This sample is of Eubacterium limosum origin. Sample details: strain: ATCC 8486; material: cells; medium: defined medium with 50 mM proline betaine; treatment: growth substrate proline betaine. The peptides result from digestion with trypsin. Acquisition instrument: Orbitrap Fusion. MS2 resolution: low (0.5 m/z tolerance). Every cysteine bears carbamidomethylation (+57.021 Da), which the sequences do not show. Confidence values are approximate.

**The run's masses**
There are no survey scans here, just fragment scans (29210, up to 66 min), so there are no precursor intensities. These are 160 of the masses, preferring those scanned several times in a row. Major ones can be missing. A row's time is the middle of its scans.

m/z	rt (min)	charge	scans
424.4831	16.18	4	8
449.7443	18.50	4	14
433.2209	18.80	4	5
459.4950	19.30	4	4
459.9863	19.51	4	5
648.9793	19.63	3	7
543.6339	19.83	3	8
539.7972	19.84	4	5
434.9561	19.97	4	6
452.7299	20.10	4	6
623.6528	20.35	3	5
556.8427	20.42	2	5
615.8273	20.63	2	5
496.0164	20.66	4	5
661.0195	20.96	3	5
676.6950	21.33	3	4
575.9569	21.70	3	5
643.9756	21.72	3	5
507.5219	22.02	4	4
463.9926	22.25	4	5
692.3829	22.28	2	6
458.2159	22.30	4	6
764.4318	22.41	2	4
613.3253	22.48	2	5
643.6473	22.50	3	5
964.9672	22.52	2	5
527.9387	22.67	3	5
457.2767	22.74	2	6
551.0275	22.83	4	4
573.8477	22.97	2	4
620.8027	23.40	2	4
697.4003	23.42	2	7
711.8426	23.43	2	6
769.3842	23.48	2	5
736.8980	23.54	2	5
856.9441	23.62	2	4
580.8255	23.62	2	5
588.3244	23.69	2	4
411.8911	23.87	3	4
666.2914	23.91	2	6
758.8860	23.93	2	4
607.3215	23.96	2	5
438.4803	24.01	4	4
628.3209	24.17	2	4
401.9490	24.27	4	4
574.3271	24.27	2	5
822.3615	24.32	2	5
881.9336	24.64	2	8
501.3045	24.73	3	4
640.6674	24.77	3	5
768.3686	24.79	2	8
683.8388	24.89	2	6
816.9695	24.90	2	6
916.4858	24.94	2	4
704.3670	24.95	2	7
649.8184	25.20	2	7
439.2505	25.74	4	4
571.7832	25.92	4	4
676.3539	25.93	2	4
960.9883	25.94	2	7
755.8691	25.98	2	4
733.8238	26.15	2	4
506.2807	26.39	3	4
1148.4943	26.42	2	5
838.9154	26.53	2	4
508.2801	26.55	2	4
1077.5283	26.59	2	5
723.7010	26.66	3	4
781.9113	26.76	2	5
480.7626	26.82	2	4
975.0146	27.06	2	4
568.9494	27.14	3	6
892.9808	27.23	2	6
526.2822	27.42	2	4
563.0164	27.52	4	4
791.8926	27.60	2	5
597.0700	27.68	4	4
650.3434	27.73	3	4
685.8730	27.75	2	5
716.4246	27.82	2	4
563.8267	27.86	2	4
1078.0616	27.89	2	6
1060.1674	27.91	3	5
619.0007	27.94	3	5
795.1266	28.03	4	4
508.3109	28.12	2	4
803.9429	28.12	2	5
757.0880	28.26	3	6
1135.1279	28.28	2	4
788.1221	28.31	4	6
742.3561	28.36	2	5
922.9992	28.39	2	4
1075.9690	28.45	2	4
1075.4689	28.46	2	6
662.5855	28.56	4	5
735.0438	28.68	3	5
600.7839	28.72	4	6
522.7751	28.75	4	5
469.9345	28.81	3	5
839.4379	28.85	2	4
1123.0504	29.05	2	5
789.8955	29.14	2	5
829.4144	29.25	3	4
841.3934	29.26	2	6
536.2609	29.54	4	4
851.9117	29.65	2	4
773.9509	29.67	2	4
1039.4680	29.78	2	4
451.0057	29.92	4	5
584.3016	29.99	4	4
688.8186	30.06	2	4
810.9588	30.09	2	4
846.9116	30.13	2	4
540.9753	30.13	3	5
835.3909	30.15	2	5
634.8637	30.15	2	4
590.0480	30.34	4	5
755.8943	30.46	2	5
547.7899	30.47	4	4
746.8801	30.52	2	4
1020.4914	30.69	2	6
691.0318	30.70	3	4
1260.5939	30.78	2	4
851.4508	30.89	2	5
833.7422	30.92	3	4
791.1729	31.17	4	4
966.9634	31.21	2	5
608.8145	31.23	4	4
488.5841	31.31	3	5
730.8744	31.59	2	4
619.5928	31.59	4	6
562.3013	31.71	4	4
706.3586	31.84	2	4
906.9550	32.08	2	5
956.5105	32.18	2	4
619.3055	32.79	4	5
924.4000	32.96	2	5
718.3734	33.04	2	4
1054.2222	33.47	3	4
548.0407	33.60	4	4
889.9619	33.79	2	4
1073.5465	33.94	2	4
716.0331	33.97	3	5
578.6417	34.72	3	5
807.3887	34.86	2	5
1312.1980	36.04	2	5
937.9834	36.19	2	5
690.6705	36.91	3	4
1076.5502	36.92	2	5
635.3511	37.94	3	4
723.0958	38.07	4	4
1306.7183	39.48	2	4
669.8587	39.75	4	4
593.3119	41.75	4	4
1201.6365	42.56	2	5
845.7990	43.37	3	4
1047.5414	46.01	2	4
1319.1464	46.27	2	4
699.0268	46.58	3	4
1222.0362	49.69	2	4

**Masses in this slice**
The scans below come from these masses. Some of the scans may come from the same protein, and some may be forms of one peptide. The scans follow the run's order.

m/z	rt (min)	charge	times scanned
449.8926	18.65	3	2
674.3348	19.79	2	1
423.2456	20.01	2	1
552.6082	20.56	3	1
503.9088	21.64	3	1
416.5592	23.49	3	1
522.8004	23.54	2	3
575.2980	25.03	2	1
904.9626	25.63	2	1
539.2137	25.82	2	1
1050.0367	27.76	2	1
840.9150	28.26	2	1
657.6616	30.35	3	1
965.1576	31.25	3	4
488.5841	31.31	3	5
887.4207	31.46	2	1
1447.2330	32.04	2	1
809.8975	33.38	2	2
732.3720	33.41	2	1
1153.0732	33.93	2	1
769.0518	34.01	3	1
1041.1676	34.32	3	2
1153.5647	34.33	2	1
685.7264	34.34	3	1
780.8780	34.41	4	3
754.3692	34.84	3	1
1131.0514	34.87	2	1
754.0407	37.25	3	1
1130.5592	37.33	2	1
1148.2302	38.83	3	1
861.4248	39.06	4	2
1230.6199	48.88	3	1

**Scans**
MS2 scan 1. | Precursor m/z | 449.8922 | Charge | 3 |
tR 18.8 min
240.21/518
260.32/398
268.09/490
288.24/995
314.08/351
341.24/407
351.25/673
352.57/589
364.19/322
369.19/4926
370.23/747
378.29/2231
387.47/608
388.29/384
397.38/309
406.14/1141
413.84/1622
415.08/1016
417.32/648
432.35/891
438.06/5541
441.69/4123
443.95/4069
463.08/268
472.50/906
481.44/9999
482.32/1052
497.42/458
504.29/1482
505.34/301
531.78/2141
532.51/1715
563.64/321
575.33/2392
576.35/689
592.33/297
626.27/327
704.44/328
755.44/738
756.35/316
Peptide call: EGVTKEEADEIK (prob. 0.99)
Assigned peaks:
m/z 260.32: y2
m/z 504.29: y4
m/z 575.33: y5
m/z 288.24: y5++
m/z 704.44: y6
m/z 417.32: y7++
m/z 481.44: y8++
m/z 531.78: y9++
m/z 472.50: y8-H2O++
m/z 268.09: b3-H2O
m/z 369.19: b4-H2O
m/z 378.29: b7-H2O++
m/z 413.84: b8-H2O++
m/z 443.95: precursor-H2O+++
m/z 370.23: b4-H2O 13C
m/z 505.34: y4 13C
m/z 576.35: y5 13C

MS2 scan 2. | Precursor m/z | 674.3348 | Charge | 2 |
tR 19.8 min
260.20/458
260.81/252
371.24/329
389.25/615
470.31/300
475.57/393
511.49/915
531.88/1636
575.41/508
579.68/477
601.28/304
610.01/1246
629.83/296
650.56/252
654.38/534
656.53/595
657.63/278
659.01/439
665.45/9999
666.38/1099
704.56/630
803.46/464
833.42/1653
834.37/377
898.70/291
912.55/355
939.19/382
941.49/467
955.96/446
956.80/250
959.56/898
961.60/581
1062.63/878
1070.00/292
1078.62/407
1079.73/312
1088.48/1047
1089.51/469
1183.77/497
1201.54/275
Same neutral mass as scan 1, in a different charge state. Recurring here: scan 1's y2, y5, y6 and y9++.
Peptide call: EGVTKEEADEIK (prob. 0.99)
Assigned peaks:
m/z 260.20: y2
m/z 389.25: y3
m/z 575.41: y5
m/z 704.56: y6
m/z 833.42: y7
m/z 961.60: y8
m/z 1062.63: y9
m/z 531.88: y9++
m/z 610.01: y11++
m/z 959.56: b9
m/z 1088.48: b10
m/z 371.24: y3-H2O
m/z 941.49: b9-H2O
m/z 1183.77: b11-H2O
m/z 665.45: precursor-H2O++
m/z 834.37: y7 13C
m/z 1089.51: b10 13C

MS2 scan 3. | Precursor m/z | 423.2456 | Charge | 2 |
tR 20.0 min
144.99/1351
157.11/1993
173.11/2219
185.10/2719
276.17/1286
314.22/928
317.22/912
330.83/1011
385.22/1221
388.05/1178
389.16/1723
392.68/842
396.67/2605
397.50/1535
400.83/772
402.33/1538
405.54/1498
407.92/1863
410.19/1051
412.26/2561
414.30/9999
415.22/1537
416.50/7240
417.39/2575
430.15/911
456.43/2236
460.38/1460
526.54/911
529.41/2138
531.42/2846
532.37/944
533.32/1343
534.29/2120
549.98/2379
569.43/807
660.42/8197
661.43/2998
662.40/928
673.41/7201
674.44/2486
Peptide call: TAGSLGAIR (prob. 0.90)
Assigned peaks:
m/z 416.50: y4
m/z 529.41: y5
m/z 673.41: y7
m/z 173.11: b2
m/z 317.22: b4
m/z 430.15: b5
m/z 157.11: y1-H2O
m/z 412.26: b5-H2O
m/z 144.99: a2
m/z 414.30: precursor-H2O++
m/z 417.39: y4 13C
m/z 674.44: y7 13C

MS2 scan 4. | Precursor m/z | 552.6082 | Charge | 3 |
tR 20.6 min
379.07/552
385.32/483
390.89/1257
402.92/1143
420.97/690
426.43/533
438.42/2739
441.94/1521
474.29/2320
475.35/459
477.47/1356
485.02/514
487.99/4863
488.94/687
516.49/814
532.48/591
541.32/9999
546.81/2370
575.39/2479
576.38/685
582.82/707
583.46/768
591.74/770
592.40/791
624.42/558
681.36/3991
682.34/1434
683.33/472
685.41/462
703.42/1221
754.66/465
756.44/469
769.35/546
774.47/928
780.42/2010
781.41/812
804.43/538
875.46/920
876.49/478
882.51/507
Peptide call: IPAHGDYQAQTGLER (prob. 0.90)
Assigned peaks:
m/z 474.29: y4
m/z 575.39: y5
m/z 703.42: y6
m/z 774.47: y7
m/z 882.51: b8
m/z 441.94: b8++
m/z 477.47: b9++
m/z 541.32: b10++
m/z 591.74: b11++
m/z 685.41: y6-H2O
m/z 756.44: y7-H2O
m/z 546.81: precursor-H2O+++
m/z 475.35: y4 13C
m/z 576.38: y5 13C

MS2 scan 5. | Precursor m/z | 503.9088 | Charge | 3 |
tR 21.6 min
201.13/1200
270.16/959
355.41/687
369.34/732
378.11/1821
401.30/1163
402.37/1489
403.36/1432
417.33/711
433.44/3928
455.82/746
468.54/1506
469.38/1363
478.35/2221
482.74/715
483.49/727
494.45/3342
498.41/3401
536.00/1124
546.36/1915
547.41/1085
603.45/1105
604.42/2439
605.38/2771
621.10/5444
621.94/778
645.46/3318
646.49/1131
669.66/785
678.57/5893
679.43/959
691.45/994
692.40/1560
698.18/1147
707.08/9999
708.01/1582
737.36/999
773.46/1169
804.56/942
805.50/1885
Peptide call: unidentified

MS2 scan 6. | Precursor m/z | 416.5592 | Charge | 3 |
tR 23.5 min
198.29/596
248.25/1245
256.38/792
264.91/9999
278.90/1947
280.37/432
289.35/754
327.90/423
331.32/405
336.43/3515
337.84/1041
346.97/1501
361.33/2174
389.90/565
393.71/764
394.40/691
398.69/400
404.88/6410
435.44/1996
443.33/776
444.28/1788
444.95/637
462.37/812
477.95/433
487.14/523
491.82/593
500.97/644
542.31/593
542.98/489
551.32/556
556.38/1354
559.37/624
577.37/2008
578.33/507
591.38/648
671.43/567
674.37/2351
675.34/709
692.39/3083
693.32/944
Peptide call: KQWLDDTITK (prob. 0.99)
Assigned peaks:
m/z 248.25: y2
m/z 361.33: y3
m/z 462.37: y4
m/z 577.37: y5
m/z 289.35: y5++
m/z 692.39: y6
m/z 346.97: y6++
m/z 443.33: b3
m/z 556.38: b4
m/z 278.90: b4++
m/z 671.43: b5
m/z 336.43: b5++
m/z 500.97: b8++
m/z 559.37: y5-H2O
m/z 674.37: y6-H2O
m/z 337.84: y6-H2O++
m/z 435.44: b7-H2O++
m/z 444.28: b7++ or y4-H2O
m/z 578.33: y5 13C
m/z 675.34: y6-H2O 13C
m/z 693.32: y6 13C

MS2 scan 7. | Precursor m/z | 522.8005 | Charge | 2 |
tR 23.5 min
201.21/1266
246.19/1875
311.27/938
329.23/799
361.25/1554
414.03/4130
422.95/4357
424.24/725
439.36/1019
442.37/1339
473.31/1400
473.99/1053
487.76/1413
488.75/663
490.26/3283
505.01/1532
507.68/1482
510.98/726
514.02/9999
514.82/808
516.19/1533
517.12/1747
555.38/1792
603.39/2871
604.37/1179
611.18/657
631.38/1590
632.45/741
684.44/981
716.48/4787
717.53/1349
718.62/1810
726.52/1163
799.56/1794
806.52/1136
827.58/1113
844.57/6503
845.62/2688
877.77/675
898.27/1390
Peptide call: VTQLIEDVK (prob. 0.99)
Assigned peaks:
m/z 246.19: y2
m/z 361.25: y3
m/z 490.26: y4
m/z 603.39: y5
m/z 716.48: y6
m/z 844.57: y7
m/z 422.95: y7++
m/z 201.21: b2
m/z 329.23: b3
m/z 442.37: b4
m/z 555.38: b5
m/z 684.44: b6
m/z 799.56: b7
m/z 414.03: y7-H2O++
m/z 311.27: b3-H2O
m/z 424.24: b4-H2O
m/z 473.31: y4-NH3 or y8++
m/z 514.02: precursor-H2O++
m/z 604.37: y5 13C
m/z 717.53: y6 13C
m/z 845.62: y7 13C

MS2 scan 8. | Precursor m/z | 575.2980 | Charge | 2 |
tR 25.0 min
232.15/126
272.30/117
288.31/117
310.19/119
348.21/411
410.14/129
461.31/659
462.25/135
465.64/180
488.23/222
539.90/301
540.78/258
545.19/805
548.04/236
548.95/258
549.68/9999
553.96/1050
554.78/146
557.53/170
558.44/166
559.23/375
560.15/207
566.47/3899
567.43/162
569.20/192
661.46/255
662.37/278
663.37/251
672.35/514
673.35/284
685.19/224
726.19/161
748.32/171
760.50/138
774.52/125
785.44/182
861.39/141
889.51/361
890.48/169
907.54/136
Peptide call: QNFDAIISNK (prob. 0.99)
Assigned peaks:
m/z 348.21: y3
m/z 461.31: y4
m/z 488.23: b4-NH3
m/z 559.23: b5-NH3
m/z 672.35: b6-NH3
m/z 661.46: a6
m/z 566.47: precursor-H2O++
m/z 462.25: y4 13C
m/z 673.35: b6-NH3 13C

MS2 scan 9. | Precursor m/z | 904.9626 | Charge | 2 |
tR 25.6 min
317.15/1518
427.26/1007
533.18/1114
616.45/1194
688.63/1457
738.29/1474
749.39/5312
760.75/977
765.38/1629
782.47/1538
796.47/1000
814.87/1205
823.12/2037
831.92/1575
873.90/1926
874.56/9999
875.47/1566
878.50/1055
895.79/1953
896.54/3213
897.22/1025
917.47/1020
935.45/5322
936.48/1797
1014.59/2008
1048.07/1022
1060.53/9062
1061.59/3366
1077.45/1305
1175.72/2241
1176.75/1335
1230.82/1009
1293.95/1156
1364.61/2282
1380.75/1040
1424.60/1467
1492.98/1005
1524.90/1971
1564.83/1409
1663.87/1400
Peptide call: KGVTFTDGEPFNAQAVK (prob. 0.99)
Assigned peaks:
m/z 317.15: y3
m/z 874.56: y8
m/z 1060.53: y10
m/z 1175.72: y11
m/z 1524.90: y14
m/z 533.18: b5
m/z 749.39: b7
m/z 935.45: b9
m/z 1364.61: b13
m/z 782.47: b15++
m/z 427.26: y4-H2O
m/z 1663.87: y16-NH3
m/z 616.45: b6-H2O
m/z 917.47: b9-H2O
m/z 1014.59: b10-H2O
m/z 831.92: b16++ or y16-H2O++
m/z 895.79: precursor-H2O++
m/z 875.47: y8 13C
m/z 936.48: b9 13C
m/z 1061.59: y10 13C
m/z 1176.75: y11 13C

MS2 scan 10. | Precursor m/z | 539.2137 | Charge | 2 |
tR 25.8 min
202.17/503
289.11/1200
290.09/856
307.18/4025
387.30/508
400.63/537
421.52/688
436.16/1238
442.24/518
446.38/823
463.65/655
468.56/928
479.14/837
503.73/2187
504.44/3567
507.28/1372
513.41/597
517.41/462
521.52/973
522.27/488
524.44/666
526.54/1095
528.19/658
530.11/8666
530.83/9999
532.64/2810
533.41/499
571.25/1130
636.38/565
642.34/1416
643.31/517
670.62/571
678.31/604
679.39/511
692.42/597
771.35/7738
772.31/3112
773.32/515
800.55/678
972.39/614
Peptide call: MYFEAESNS (prob. 0.99)
Assigned peaks:
m/z 307.18: y3
m/z 436.16: y4
m/z 507.28: y5
m/z 636.38: y6
m/z 442.24: b3
m/z 571.25: b4
m/z 642.34: b5
m/z 771.35: b6
m/z 972.39: b8
m/z 202.17: y2-H2O
m/z 289.11: y3-H2O
m/z 530.11: precursor-H2O++
m/z 643.31: b5 13C
m/z 772.31: b6 13C

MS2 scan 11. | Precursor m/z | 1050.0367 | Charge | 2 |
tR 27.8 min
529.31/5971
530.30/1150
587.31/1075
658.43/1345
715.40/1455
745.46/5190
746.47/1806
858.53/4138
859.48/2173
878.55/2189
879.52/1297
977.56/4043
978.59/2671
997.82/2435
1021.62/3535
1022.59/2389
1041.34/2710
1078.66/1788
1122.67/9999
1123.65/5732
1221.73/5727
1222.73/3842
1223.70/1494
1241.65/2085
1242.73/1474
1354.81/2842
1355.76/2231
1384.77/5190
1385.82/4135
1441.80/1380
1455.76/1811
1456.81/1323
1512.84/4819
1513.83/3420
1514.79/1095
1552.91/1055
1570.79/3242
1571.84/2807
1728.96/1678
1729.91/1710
Peptide call: KLESEGAYVTYLSEPVASR (prob. 0.99)
Assigned peaks:
m/z 529.31: y5
m/z 658.43: y6
m/z 745.46: y7
m/z 858.53: y8
m/z 1021.62: y9
m/z 1122.67: y10
m/z 1221.73: y11
m/z 1384.77: y12
m/z 1455.76: y13
m/z 1512.84: y14
m/z 1728.96: y16
m/z 587.31: b5
m/z 715.40: b7
m/z 878.55: b8
m/z 977.56: b9
m/z 1078.66: b10
m/z 1241.65: b11
m/z 1354.81: b12
m/z 1441.80: b13
m/z 1570.79: b14
m/z 1552.91: b14-H2O
m/z 1041.34: precursor-H2O++
m/z 530.30: y5 13C
m/z 746.47: y7 13C
m/z 859.48: y8 13C
m/z 879.52: b8 13C
m/z 978.59: b9 13C
m/z 1022.59: y9 13C
m/z 1123.65: y10 13C
m/z 1222.73: y11 13C
m/z 1242.73: b11 13C
m/z 1355.76: b12 13C
m/z 1385.82: y12 13C
m/z 1456.81: y13 13C
m/z 1513.83: y14 13C
m/z 1571.84: b14 13C
m/z 1729.91: y16 13C

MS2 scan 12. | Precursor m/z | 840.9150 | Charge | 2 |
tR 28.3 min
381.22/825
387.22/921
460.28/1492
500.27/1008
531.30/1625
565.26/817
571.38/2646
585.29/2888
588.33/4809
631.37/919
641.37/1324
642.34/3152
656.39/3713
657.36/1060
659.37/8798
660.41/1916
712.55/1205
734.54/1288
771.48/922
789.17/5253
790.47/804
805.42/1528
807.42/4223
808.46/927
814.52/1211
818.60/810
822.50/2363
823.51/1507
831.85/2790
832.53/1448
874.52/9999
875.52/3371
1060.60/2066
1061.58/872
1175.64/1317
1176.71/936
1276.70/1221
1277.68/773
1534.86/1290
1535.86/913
Against scan 9, this peptide measures about 128.10 Da lighter. The peaks in common include scan 9's y8, y10 and y11. Moved by the same mass: that scan's b9 to 807.42 (b8 here).
Peptide call: GVTFTDGEPFNAQAVK (prob. 0.90)
Assigned peaks:
m/z 874.52: y8
m/z 1060.60: y10
m/z 1175.64: y11
m/z 588.33: y11++
m/z 1276.70: y12
m/z 712.55: y13++
m/z 807.42: b8
m/z 1534.86: b15
m/z 387.22: b4-H2O
m/z 831.85: precursor-H2O++
m/z 808.46: b8 13C
m/z 875.52: y8 13C
m/z 1061.58: y10 13C
m/z 1176.71: y11 13C
m/z 1277.68: y12 13C
m/z 1535.86: b15 13C

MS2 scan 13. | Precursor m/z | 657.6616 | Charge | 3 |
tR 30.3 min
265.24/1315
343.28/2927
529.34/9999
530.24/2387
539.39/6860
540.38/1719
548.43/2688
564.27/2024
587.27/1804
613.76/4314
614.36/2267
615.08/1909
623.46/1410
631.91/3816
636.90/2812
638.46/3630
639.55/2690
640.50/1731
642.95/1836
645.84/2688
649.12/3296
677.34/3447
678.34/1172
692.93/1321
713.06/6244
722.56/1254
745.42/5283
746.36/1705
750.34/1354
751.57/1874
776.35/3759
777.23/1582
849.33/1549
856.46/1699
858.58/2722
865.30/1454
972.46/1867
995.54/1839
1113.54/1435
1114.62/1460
Relative to scan 11, the neutral mass is about 128.10 Da lighter. Shared peaks include that scan's y5, y7 and y8. Moved by the same mass: scan 11's b7 to 587.27 (b6 here), b8 to 750.34 (b7 here), b9 to 849.33 (b8 here), b11 to 1113.54 (b10 here).
Peptide call: LESEGAYVTYLSEPVASR (prob. 0.90)
Assigned peaks:
m/z 529.34: y5
m/z 265.24: y5++
m/z 745.42: y7
m/z 858.58: y8
m/z 692.93: y12++
m/z 865.30: y16++
m/z 587.27: b6
m/z 750.34: b7
m/z 849.33: b8
m/z 1113.54: b10
m/z 613.76: b11++
m/z 548.43: b10-H2O++
m/z 713.06: b13-H2O++
m/z 530.24: y5 13C
m/z 746.36: y7 13C

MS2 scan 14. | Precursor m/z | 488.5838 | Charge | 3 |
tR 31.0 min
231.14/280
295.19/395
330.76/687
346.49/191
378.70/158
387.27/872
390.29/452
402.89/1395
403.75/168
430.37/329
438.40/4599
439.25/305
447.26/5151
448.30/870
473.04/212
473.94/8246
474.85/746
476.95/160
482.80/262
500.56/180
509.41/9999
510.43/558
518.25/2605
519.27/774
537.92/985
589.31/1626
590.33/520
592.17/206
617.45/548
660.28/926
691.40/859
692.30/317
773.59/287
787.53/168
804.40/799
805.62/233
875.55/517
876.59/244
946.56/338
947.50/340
Peptide call: TEFDVVLAAAGDQK (prob. 0.99)
Assigned peaks:
m/z 390.29: y3
m/z 447.26: y4
m/z 518.25: y5
m/z 589.31: y6
m/z 295.19: y6++
m/z 660.28: y7
m/z 330.76: y7++
m/z 773.59: y8
m/z 387.27: y8++
m/z 617.45: y12++
m/z 231.14: b2
m/z 592.17: b5
m/z 691.40: b6
m/z 804.40: b7
m/z 402.89: b7++
m/z 875.55: b8
m/z 438.40: b8++
m/z 946.56: b9
m/z 473.94: b9++
m/z 509.41: b10++
m/z 537.92: b11++
m/z 448.30: y4 13C
m/z 519.27: y5 13C
m/z 590.33: y6 13C
m/z 692.30: b6 13C
m/z 876.59: b8 13C

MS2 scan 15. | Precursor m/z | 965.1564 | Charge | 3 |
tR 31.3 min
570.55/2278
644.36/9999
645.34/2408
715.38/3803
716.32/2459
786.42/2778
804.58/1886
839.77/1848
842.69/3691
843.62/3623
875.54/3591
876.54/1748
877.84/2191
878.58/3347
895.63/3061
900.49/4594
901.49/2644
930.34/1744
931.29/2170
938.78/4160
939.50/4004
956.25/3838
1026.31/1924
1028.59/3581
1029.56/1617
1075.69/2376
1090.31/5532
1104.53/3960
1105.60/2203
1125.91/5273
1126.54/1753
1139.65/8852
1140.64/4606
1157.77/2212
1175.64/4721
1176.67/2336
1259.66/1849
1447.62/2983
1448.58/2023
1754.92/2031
Peptide call: ALEEEFGVSAAAPVAVAAAPAAGGAAPAAEEK (prob. 0.90)
Assigned peaks:
m/z 644.36: y6
m/z 715.38: y7
m/z 786.42: y8
m/z 900.49: y10
m/z 1139.65: y13
m/z 570.55: y13++
m/z 895.63: y21++
m/z 931.29: y22++
m/z 875.54: b8
m/z 1104.53: b11
m/z 1175.64: b12
m/z 842.69: b18++
m/z 1754.92: b19
m/z 877.84: b19++
m/z 1026.31: b23++
m/z 1090.31: b25++
m/z 1125.91: b26++
m/z 645.34: y6 13C
m/z 876.54: b8 13C
m/z 901.49: y10 13C
m/z 1105.60: b11 13C
m/z 1140.64: y13 13C
m/z 1176.67: b12 13C

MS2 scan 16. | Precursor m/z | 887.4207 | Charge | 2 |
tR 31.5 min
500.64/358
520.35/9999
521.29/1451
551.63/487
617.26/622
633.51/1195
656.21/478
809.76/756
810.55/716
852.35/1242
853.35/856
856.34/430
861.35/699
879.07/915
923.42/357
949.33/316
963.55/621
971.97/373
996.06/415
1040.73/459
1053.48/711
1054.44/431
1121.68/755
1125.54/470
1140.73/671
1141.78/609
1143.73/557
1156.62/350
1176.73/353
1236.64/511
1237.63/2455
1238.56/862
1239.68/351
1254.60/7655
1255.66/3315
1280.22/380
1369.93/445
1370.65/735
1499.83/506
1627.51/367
Peptide call: GVTFNDSQYEIPFEK (prob. 0.99)
Assigned peaks:
m/z 520.35: y4
m/z 633.51: y5
m/z 1053.48: y8
m/z 1140.73: y9
m/z 1255.66: y10
m/z 1254.60: b11
m/z 1499.83: y12-NH3
m/z 617.26: b6-NH3
m/z 1236.64: b11-H2O
m/z 1237.63: b11-NH3 or y10-H2O
m/z 521.29: y4 13C
m/z 1054.44: y8 13C
m/z 1141.78: y9 13C

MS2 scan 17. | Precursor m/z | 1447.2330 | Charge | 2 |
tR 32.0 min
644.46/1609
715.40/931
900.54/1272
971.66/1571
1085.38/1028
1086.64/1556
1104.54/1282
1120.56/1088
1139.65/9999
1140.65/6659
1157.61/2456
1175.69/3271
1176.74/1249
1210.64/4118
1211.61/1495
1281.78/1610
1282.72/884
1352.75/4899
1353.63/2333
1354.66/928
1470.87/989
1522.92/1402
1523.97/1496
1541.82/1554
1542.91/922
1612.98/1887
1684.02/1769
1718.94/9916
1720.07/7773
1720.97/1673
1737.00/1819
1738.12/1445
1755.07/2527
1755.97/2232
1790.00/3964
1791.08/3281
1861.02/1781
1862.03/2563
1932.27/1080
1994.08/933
Same neutral mass as scan 15, in a different charge state. Recurring here: that scan's b11, b12, b19, y6, y7, y10 and y13.
Peptide call: ALEEEFGVSAAAPVAVAAAPAAGGAAPAAEEK (prob. 0.90)
Assigned peaks:
m/z 644.46: y6
m/z 715.40: y7
m/z 900.54: y10
m/z 971.66: y11
m/z 1139.65: y13
m/z 1210.64: y14
m/z 1281.78: y15
m/z 1352.75: y16
m/z 1522.92: y18
m/z 1718.94: y20
m/z 1790.00: y21
m/z 1861.02: y22
m/z 1932.27: y23
m/z 1104.54: b11
m/z 1175.69: b12
m/z 1541.82: b16
m/z 1612.98: b17
m/z 1684.02: b18
m/z 1755.07: b19
m/z 1994.08: b22
m/z 1086.64: b11-H2O
m/z 1157.61: b12-H2O
m/z 1523.97: b16-H2O
m/z 1737.00: b19-H2O
m/z 1140.65: y13 13C
m/z 1176.74: b12 13C
m/z 1211.61: y14 13C
m/z 1282.72: y15 13C
m/z 1353.63: y16 13C
m/z 1542.91: b16 13C
m/z 1720.07: y20 13C
m/z 1738.12: b19-H2O 13C
m/z 1755.97: b19 13C
m/z 1791.08: y21 13C

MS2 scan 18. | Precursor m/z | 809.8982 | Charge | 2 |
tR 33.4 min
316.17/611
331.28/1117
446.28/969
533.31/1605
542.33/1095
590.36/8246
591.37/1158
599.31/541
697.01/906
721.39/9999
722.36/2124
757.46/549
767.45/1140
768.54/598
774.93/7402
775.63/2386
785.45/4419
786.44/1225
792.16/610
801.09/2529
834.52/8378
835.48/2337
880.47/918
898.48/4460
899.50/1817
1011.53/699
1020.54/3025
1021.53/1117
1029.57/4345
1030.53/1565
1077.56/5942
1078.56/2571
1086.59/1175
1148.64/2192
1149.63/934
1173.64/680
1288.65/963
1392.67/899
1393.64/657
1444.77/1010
Peptide call: LLDEAGWIMGSDGVR (prob. 0.99)
Assigned peaks:
m/z 331.28: y3
m/z 446.28: y4
m/z 533.31: y5
m/z 590.36: y6
m/z 721.39: y7
m/z 834.52: y8
m/z 1020.54: y9
m/z 1077.56: y10
m/z 1148.64: y11
m/z 1392.67: y13
m/z 697.01: y13++
m/z 542.33: b5
m/z 599.31: b6
m/z 785.45: b7
m/z 898.48: b8
m/z 1029.57: b9
m/z 1086.59: b10
m/z 1173.64: b11
m/z 1288.65: b12
m/z 1444.77: b14
m/z 767.45: b7-H2O
m/z 880.47: b8-H2O
m/z 1011.53: b9-H2O
m/z 757.46: a7
m/z 801.09: precursor-H2O++
m/z 591.37: y6 13C
m/z 722.36: y7 13C
m/z 768.54: b7-H2O 13C
m/z 786.44: b7 13C
m/z 835.48: y8 13C
m/z 899.50: b8 13C
m/z 1021.53: y9 13C
m/z 1030.53: b9 13C
m/z 1078.56: y10 13C
m/z 1149.63: y11 13C
m/z 1393.64: y13 13C

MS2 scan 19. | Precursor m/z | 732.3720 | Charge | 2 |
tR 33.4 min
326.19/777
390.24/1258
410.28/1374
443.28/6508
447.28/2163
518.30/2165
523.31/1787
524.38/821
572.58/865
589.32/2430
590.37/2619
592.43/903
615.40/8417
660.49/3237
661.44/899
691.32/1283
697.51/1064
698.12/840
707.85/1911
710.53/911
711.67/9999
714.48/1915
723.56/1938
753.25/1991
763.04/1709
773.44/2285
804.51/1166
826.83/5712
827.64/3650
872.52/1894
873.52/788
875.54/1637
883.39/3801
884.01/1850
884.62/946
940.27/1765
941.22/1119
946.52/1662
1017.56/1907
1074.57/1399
Same neutral mass as scan 14, in a different charge state, but 2 min later. Shared peaks include scan 14's b8, b9, y3, y4, y5, y6, y7 and y8.
Peptide call: TEFDVVLAAAGDQK (prob. 0.99)
Assigned peaks:
m/z 390.24: y3
m/z 447.28: y4
m/z 518.30: y5
m/z 589.32: y6
m/z 660.49: y7
m/z 773.44: y8
m/z 872.52: y9
m/z 592.43: b5
m/z 691.32: b6
m/z 804.51: b7
m/z 875.54: b8
m/z 946.52: b9
m/z 1017.56: b10
m/z 1074.57: b11
m/z 723.56: precursor-H2O++
m/z 661.44: y7 13C
m/z 873.52: y9 13C

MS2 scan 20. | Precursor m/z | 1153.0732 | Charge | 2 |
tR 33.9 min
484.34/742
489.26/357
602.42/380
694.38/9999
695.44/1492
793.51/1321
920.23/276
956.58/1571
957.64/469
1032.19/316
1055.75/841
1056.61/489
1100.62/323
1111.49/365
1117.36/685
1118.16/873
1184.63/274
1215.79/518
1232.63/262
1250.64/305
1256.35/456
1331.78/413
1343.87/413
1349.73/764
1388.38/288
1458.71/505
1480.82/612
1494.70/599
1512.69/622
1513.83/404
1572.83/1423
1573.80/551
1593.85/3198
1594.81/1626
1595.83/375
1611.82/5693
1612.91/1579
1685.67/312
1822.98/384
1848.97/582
Peptide call: EILTYINDQCVYVPISYSK (prob. 0.99)
Assigned peaks:
m/z 484.34: y4
m/z 694.38: y6
m/z 793.51: y7
m/z 956.58: y8
m/z 1055.75: y9
m/z 1215.79: y10
m/z 1343.87: y11
m/z 1458.71: y12
m/z 1572.83: y13
m/z 1848.97: y15
m/z 1032.19: y17++
m/z 1250.64: b10
m/z 1349.73: b11
m/z 1512.69: b12
m/z 1611.82: b13
m/z 602.42: b5-H2O
m/z 1232.63: b10-H2O
m/z 1331.78: b11-H2O
m/z 1494.70: b12-H2O
m/z 1593.85: b13-H2O
m/z 695.44: y6 13C
m/z 957.64: y8 13C
m/z 1056.61: y9 13C
m/z 1513.83: b12 13C
m/z 1573.80: y13 13C
m/z 1612.91: b13 13C

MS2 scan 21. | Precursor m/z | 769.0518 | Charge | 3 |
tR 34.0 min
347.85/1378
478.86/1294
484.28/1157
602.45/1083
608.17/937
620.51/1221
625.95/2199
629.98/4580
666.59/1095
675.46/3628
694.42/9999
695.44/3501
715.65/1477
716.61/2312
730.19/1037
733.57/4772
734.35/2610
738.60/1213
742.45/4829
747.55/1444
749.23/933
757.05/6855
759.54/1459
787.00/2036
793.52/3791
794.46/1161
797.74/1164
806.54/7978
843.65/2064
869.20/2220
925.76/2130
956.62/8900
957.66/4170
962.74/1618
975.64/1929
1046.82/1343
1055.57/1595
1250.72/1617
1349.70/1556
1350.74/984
Same neutral mass as scan 20, in a different charge state and at about the same time. The peaks in common include that scan's b10, b11, y4, y6, y7, y8 and y9.
Peptide call: EILTYINDQCVYVPISYSK (prob. 0.99)
Assigned peaks:
m/z 484.28: y4
m/z 694.42: y6
m/z 347.85: y6++
m/z 793.52: y7
m/z 956.62: y8
m/z 478.86: y8++
m/z 1055.57: y9
m/z 730.19: y12++
m/z 787.00: y13++
m/z 843.65: y14++
m/z 975.64: y16++
m/z 620.51: b5
m/z 733.57: b6
m/z 962.74: b8
m/z 1250.72: b10
m/z 625.95: b10++
m/z 1349.70: b11
m/z 675.46: b11++
m/z 757.05: b12++
m/z 806.54: b13++
m/z 602.45: b5-H2O
m/z 666.59: b11-H2O++
m/z 797.74: b13-H2O++
m/z 695.44: y6 13C
m/z 794.46: y7 13C
m/z 957.66: y8 13C
m/z 1350.74: b11 13C

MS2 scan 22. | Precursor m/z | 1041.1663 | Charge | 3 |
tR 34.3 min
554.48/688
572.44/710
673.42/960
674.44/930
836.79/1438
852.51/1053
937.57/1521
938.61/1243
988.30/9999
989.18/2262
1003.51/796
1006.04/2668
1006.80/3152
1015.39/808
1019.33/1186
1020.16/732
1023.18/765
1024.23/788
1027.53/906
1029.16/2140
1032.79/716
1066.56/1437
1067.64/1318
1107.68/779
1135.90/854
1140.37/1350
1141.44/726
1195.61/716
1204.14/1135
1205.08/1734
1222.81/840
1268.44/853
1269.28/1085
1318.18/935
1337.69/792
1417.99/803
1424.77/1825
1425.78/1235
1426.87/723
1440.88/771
Peptide call: NEGGEVKPALAESWDISDDGLTYTFHLR selected as M+1 (prob. 0.85); else N(+0.98)EGGEVKPALAESWDISDDGLTYTFHLR (prob. 0.05)
Deamidation and a 13C precursor both add about 1 Da.
Assigned peaks (top candidate):
m/z 572.44: y4
m/z 673.42: y5
m/z 937.57: y7
m/z 1107.68: y9
m/z 1222.81: y10
m/z 1337.69: y11
m/z 1424.77: y12
m/z 1204.14: y21++
m/z 1268.44: y22++
m/z 1066.56: b11
m/z 1425.78: y12 13C

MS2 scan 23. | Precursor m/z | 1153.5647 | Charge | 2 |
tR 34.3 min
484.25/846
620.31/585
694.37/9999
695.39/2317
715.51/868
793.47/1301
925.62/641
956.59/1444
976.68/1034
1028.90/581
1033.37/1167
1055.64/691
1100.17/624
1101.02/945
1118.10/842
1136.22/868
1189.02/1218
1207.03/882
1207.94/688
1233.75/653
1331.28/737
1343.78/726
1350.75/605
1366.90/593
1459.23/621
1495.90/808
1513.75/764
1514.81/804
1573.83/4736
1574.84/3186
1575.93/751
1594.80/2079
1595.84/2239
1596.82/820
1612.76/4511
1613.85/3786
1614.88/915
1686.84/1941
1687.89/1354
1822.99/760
Relative to scan 21, the neutral mass is about 0.98 Da heavier. The peaks in common include scan 21's b5, y4, y6, y7, y8 and y9.
Peptide call: EILTYIN(+0.98)DQCVYVPISYSK (prob. 0.80); else EILTYINDQ(+0.98)CVYVPISYSK (prob. 0.15)
Localization is not certain.
Assigned peaks (top candidate):
m/z 484.25: y4
m/z 694.37: y6
m/z 793.47: y7
m/z 956.59: y8
m/z 1055.64: y9
m/z 1343.78: y11
m/z 1573.83: y13
m/z 1686.84: y14
m/z 925.62: y15++
m/z 620.31: b5
m/z 1350.75: b11
m/z 1513.75: b12
m/z 1612.76: b13
m/z 1822.99: b15
m/z 715.51: b6-H2O
m/z 1233.75: b10-H2O
m/z 1594.80: b13-H2O
m/z 1595.84: b13-NH3
m/z 695.39: y6 13C
m/z 1514.81: b12 13C
m/z 1574.84: y13 13C
m/z 1596.82: b13-NH3 13C
m/z 1613.85: b13 13C
m/z 1687.89: y14 13C

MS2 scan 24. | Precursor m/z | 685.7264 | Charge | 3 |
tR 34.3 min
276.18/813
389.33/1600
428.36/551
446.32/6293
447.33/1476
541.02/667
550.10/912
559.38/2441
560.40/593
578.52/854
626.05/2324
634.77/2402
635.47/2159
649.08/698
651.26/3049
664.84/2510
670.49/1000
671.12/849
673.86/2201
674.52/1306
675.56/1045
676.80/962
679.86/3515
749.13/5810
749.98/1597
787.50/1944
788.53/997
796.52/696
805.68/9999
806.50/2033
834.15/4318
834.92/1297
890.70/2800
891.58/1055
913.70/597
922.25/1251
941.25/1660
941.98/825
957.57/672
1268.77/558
Peptide call: LVLAHPYYPTLVELGLTR (prob. 0.99)
Assigned peaks:
m/z 276.18: y2
m/z 389.33: y3
m/z 446.32: y4
m/z 559.38: y5
m/z 787.50: y7
m/z 550.10: y10++
m/z 922.25: y16++
m/z 957.57: b8
m/z 578.52: b10++
m/z 1268.77: b11
m/z 634.77: b11++
m/z 749.13: b13++
m/z 805.68: b14++
m/z 834.15: b15++
m/z 890.70: b16++
m/z 941.25: b17++
m/z 428.36: y4-H2O
m/z 670.49: y6-H2O
m/z 541.02: y10-H2O++
m/z 626.05: b11-H2O++
m/z 796.52: b14-H2O++
m/z 679.86: precursor-H2O+++
m/z 447.33: y4 13C
m/z 560.40: y5 13C
m/z 788.53: y7 13C

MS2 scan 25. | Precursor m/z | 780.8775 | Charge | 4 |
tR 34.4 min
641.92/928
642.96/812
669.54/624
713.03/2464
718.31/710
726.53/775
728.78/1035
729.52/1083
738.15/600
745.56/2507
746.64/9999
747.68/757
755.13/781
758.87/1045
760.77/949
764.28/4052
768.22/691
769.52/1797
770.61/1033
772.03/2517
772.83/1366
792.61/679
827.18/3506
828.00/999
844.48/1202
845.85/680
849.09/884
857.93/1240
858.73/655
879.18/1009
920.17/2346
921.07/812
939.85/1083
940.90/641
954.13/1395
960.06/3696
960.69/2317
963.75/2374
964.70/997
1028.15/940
Peptide call: NEGGEVKPALAESWDISDDGLTYTFHLR (prob. 0.90)
Assigned peaks:
m/z 669.54: y11++
m/z 713.03: y12++
m/z 769.52: y13++
m/z 827.18: y14++
m/z 920.17: y15++
m/z 963.75: y16++
m/z 1028.15: y17++
m/z 960.06: y26+++
m/z 641.92: b13++
m/z 792.61: b15++
m/z 849.09: b16++

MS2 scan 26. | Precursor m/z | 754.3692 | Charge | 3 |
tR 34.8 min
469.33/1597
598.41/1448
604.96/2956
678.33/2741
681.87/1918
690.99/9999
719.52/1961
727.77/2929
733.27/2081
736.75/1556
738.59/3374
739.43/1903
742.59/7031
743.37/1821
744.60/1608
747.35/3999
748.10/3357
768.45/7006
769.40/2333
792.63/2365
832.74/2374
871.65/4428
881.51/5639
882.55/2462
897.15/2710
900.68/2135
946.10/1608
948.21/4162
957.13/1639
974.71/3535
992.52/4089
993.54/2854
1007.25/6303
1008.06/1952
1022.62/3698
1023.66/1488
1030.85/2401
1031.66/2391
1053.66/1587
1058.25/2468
Peptide call: QNIIEGILN(+0.98)GSEDQADTLMAK (prob. 0.80)
Assigned peaks:
m/z 678.33: y6
m/z 992.52: y9
m/z 604.96: y11++
m/z 690.99: y13++
m/z 747.35: y14++
m/z 832.74: y16++
m/z 897.15: y17++
m/z 469.33: b4
m/z 598.41: b5
m/z 768.45: b7
m/z 881.51: b8
m/z 1053.66: b10
m/z 792.63: b15++
m/z 900.68: b17++
m/z 957.13: b18++
m/z 1022.62: b19++
m/z 948.21: b18-H2O++
m/z 1058.25: b20++ or y20-H2O++
m/z 769.40: b7 13C
m/z 882.55: b8 13C
m/z 993.54: y9 13C

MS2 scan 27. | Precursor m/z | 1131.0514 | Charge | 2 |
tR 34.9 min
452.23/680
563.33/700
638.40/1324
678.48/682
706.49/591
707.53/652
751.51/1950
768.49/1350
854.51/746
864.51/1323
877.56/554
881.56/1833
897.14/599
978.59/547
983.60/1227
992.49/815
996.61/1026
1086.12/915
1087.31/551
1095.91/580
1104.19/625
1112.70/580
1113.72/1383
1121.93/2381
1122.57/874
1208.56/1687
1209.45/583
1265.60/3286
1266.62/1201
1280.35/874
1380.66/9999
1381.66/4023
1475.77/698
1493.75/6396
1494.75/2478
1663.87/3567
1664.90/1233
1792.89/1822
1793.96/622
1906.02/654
Peptide call: QNIIEGILN(+0.98)GSEDQADTLMAK (prob. 0.98)
Assigned peaks:
m/z 563.33: y5
m/z 678.48: y6
m/z 877.56: y8
m/z 992.49: y9
m/z 1208.56: y11
m/z 1265.60: y12
m/z 1380.66: y13
m/z 1493.75: y14
m/z 1663.87: y16
m/z 1792.89: y17
m/z 897.14: y17++
m/z 1906.02: y18
m/z 768.49: b7
m/z 881.56: b8
m/z 996.61: b9
m/z 1475.77: y14-H2O
m/z 452.23: b4-NH3
m/z 638.40: b6-NH3
m/z 751.51: b7-NH3
m/z 864.51: b8-NH3
m/z 978.59: b9-H2O
m/z 1112.70: a11
m/z 1121.93: precursor-H2O++
m/z 1209.45: y11 13C
m/z 1266.62: y12 13C
m/z 1381.66: y13 13C
m/z 1664.90: y16 13C
m/z 1793.96: y17 13C

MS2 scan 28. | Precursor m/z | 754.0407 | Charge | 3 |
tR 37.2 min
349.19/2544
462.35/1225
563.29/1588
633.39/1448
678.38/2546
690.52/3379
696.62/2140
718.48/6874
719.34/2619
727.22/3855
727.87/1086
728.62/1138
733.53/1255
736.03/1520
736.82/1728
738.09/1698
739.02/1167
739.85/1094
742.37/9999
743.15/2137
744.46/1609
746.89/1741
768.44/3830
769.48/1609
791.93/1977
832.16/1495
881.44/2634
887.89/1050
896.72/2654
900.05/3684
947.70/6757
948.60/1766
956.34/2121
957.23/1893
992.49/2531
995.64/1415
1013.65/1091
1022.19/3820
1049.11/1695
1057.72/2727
Compared with scan 27, the neutral mass is about 0.99 Da lighter. Shared peaks include that scan's b7, b8, y5, y6, y9 and y17++.
Peptide call: QNIIEGILNGSEDQADTLMAK (prob. 0.99)
Assigned peaks:
m/z 349.19: y3
m/z 462.35: y4
m/z 563.29: y5
m/z 678.38: y6
m/z 992.49: y9
m/z 633.39: y12++
m/z 690.52: y13++
m/z 746.89: y14++
m/z 832.16: y16++
m/z 896.72: y17++
m/z 768.44: b7
m/z 881.44: b8
m/z 995.64: b9
m/z 791.93: b15++
m/z 900.05: b17++
m/z 956.34: b18++
m/z 1022.19: b19++
m/z 947.70: b18-H2O++
m/z 1057.72: b20++ or y20-H2O++
m/z 769.48: b7 13C

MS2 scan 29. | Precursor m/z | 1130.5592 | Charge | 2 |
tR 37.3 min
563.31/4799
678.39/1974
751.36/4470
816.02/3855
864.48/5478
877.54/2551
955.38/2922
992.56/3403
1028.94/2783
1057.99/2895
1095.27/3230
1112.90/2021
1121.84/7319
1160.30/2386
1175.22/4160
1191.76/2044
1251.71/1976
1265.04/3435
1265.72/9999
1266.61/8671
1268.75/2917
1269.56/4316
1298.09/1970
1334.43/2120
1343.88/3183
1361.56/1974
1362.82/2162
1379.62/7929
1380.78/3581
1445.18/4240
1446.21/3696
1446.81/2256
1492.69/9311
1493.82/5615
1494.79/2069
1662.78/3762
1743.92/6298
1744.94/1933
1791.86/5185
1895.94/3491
Same neutral mass as scan 28, at another charge and at about the same time. Shared peaks include that scan's y5, y6 and y9.
Peptide call: QNIIEGILNGSEDQADTLMAK (prob. 0.99)
Assigned peaks:
m/z 563.31: y5
m/z 678.39: y6
m/z 877.54: y8
m/z 992.56: y9
m/z 1265.72: y12
m/z 1379.62: y13
m/z 1492.69: y14
m/z 1662.78: y16
m/z 1791.86: y17
m/z 1268.75: b12
m/z 1361.56: y13-H2O
m/z 751.36: b7-NH3
m/z 864.48: b8-NH3
m/z 1251.71: b12-NH3
m/z 1121.84: precursor-H2O++
m/z 1266.61: y12 13C
m/z 1380.78: y13 13C
m/z 1493.82: y14 13C

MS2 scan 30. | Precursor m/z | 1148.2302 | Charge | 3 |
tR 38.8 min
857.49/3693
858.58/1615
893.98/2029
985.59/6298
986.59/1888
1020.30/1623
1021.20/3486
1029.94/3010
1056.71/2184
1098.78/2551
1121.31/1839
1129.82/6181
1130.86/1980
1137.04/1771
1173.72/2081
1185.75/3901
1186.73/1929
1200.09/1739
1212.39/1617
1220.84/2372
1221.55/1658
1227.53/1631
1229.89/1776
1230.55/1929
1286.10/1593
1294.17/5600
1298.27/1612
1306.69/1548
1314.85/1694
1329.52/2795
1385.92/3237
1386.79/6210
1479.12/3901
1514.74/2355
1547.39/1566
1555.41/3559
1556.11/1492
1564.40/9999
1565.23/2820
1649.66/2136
Peptide call: KCEVTFSYNSQNAQEGTIAESIQADLAAVGIK (prob. 0.90)
Assigned peaks:
m/z 857.49: y9
m/z 985.59: y10
m/z 1098.78: y11
m/z 1185.75: y12
m/z 1314.85: y13
m/z 1385.92: y14
m/z 1029.94: b18++
m/z 1129.82: b20++
m/z 1229.89: b22++
m/z 1329.52: b24++
m/z 1386.79: b25++
m/z 1479.12: b27++
m/z 1220.84: b22-H2O++
m/z 893.98: b15++ or y18++
m/z 858.58: y9 13C
m/z 986.59: y10 13C
m/z 1186.73: y12 13C

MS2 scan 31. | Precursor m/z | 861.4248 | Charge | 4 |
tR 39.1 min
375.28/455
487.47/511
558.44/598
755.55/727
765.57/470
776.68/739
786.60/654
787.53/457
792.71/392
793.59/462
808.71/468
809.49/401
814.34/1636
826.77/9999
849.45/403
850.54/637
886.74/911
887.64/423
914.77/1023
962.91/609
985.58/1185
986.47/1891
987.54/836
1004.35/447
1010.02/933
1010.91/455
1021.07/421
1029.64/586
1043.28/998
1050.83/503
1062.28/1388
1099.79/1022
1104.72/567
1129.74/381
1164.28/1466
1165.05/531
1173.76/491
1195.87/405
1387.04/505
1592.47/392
Same neutral mass as scan 30, at another charge and at about the same time. The peaks in common include that scan's b18++, b25++ and y10.
Peptide call: KCEVTFSYNSQNAQEGTIAESIQADLAAVGIK (prob. 0.90)
Assigned peaks:
m/z 487.47: y5
m/z 558.44: y6
m/z 786.60: y8
m/z 985.58: y10
m/z 1029.64: b18++
m/z 1387.04: b25++
m/z 1592.47: b30++
m/z 1164.28: b21-H2O++

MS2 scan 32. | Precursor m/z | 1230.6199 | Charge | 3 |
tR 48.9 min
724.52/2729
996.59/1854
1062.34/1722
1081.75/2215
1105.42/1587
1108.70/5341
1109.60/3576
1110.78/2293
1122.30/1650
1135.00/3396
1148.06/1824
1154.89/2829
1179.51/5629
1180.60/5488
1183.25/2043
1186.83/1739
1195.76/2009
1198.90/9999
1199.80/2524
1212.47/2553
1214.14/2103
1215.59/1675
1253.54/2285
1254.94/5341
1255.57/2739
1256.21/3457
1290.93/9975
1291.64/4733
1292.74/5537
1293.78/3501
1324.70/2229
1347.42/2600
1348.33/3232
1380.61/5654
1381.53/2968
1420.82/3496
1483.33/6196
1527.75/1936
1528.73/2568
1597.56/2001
Peptide call: VMPDPQTILLALQN(+0.98)GEVDLLFGADGDQIDLDSFK selected as M+1 (prob. 0.45); else VMPDPQTILLALQNGEVDLLFGADGDQ(+0.98)IDLDSFK selected as M+1 (prob. 0.15)
Assigned peaks (top candidate):
m/z 724.52: y6
m/z 1380.61: y13
m/z 1527.75: y14
m/z 1135.00: y21++
m/z 1198.90: y22++
m/z 1255.57: y23++
m/z 1290.93: y24++
m/z 1108.70: b10
m/z 1179.51: b11
m/z 1292.74: b12
m/z 1420.82: b13
m/z 1081.75: b20++
m/z 1483.33: b28++
m/z 1597.56: b30++
m/z 1109.60: b10 13C
m/z 1293.78: b12 13C
m/z 1381.53: y13 13C

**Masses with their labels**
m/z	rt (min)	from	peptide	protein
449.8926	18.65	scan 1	EGVTKEEADEIK	rplL
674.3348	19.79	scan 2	EGVTKEEADEIK	rplL
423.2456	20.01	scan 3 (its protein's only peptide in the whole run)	TAGSLGAIR	DUF2974 domain-containing protein (A0AAC9QVH4) (rests on one peptide)
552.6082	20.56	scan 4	IPAHGDYQAQTGLER	Nickel ABC transporter, nickel/metallophore periplasmic binding protein (A0AAC9QXG5)
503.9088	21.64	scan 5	no label	-
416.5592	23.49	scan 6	KQWLDDTITK	Nickel ABC transporter, nickel/metallophore periplasmic binding protein (A0AAC9QXG5)
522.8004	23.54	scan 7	VTQLIEDVK	rplL
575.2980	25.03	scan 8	QNFDAIISNK	Nickel ABC transporter, nickel/metallophore periplasmic binding protein (A0AAC9QXG5)
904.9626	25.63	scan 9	KGVTFTDGEPFNAQAVK	Nickel ABC transporter, nickel/metallophore periplasmic binding protein (A0AAC9QXG5)
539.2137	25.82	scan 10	MYFEAESNS	Nickel ABC transporter, nickel/metallophore periplasmic binding protein (A0AAC9QXG5)
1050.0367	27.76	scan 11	KLESEGAYVTYLSEPVASR	Nickel ABC transporter, nickel/metallophore periplasmic binding protein (A0AAC9QXG5)
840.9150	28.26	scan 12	GVTFTDGEPFNAQAVK	Nickel ABC transporter, nickel/metallophore periplasmic binding protein (A0AAC9QXG5)
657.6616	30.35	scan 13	LESEGAYVTYLSEPVASR	Nickel ABC transporter, nickel/metallophore periplasmic binding protein (A0AAC9QXG5)
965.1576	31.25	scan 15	ALEEEFGVSAAAPVAVAAAPAAGGAAPAAEEK	rplL
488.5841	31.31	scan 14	TEFDVVLAAAGDQK	rplL
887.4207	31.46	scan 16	GVTFNDSQYEIPFEK	Nickel ABC transporter, nickel/metallophore periplasmic binding protein (A0AAC9QXG5)
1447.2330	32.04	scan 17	ALEEEFGVSAAAPVAVAAAPAAGGAAPAAEEK	rplL
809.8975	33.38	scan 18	LLDEAGWIMGSDGVR	Nickel ABC transporter, nickel/metallophore periplasmic binding protein (A0AAC9QXG5)
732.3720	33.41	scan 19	TEFDVVLAAAGDQK	rplL
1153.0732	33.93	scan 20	EILTYINDQCVYVPISYSK	Nickel ABC transporter, nickel/metallophore periplasmic binding protein (A0AAC9QXG5)
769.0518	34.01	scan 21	EILTYINDQCVYVPISYSK	Nickel ABC transporter, nickel/metallophore periplasmic binding protein (A0AAC9QXG5)
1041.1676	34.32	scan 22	NEGGEVKPALAESWDISDDGLTYTFHLR selected as M+1	Nickel ABC transporter, nickel/metallophore periplasmic binding protein (A0AAC9QXG5)
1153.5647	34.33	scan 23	EILTYIN(+0.98)DQCVYVPISYSK (site uncertain)	Nickel ABC transporter, nickel/metallophore periplasmic binding protein (A0AAC9QXG5)
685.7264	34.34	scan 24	LVLAHPYYPTLVELGLTR	Nickel ABC transporter, nickel/metallophore periplasmic binding protein (A0AAC9QXG5)
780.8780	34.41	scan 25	NEGGEVKPALAESWDISDDGLTYTFHLR	Nickel ABC transporter, nickel/metallophore periplasmic binding protein (A0AAC9QXG5)
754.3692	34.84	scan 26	QNIIEGILN(+0.98)GSEDQADTLMAK (uncertain)	Nickel ABC transporter, nickel/metallophore periplasmic binding protein (A0AAC9QXG5), if the peptide is right
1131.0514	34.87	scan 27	QNIIEGILN(+0.98)GSEDQADTLMAK	Nickel ABC transporter, nickel/metallophore periplasmic binding protein (A0AAC9QXG5)
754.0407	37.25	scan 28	QNIIEGILNGSEDQADTLMAK	Nickel ABC transporter, nickel/metallophore periplasmic binding protein (A0AAC9QXG5)
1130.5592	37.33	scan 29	QNIIEGILNGSEDQADTLMAK	Nickel ABC transporter, nickel/metallophore periplasmic binding protein (A0AAC9QXG5)
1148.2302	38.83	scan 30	KCEVTFSYNSQNAQEGTIAESIQADLAAVGIK	Nickel ABC transporter, nickel/metallophore periplasmic binding protein (A0AAC9QXG5)
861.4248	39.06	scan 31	KCEVTFSYNSQNAQEGTIAESIQADLAAVGIK	Nickel ABC transporter, nickel/metallophore periplasmic binding protein (A0AAC9QXG5)
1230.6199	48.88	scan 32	VMPDPQTILLALQN(+0.98)GEVDLLFGADGDQIDLDSFK selected as M+1 (only a guess)	Nickel ABC transporter, nickel/metallophore periplasmic binding protein (A0AAC9QXG5), if the peptide is right

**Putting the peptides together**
- Scans 1, 2, 7, 14, 15, 17 and 19: 4 peptides of Large ribosomal subunit protein bL12 (rplL, A0A0U3G159). These scans cover residues 5-13, 26-71 and 102-113 of its 126 residues.
- Scans 4, 6, 8, 9, 10, 11, 12, 13, 16, 18, 20, 21, 22, 23, 24, 25, 27, 28, 29, 30 and 31: 15 peptides of Nickel ABC transporter, nickel/metallophore periplasmic binding protein (B2M23_19525, A0AAC9QXG5). These scans cover residues 70-124, 149-166, 261-279, 306-326, 348-362, 368-399, 442-466, 482-500 and 511-534 of its 534 residues. Scans 26 and 32 may belong here too.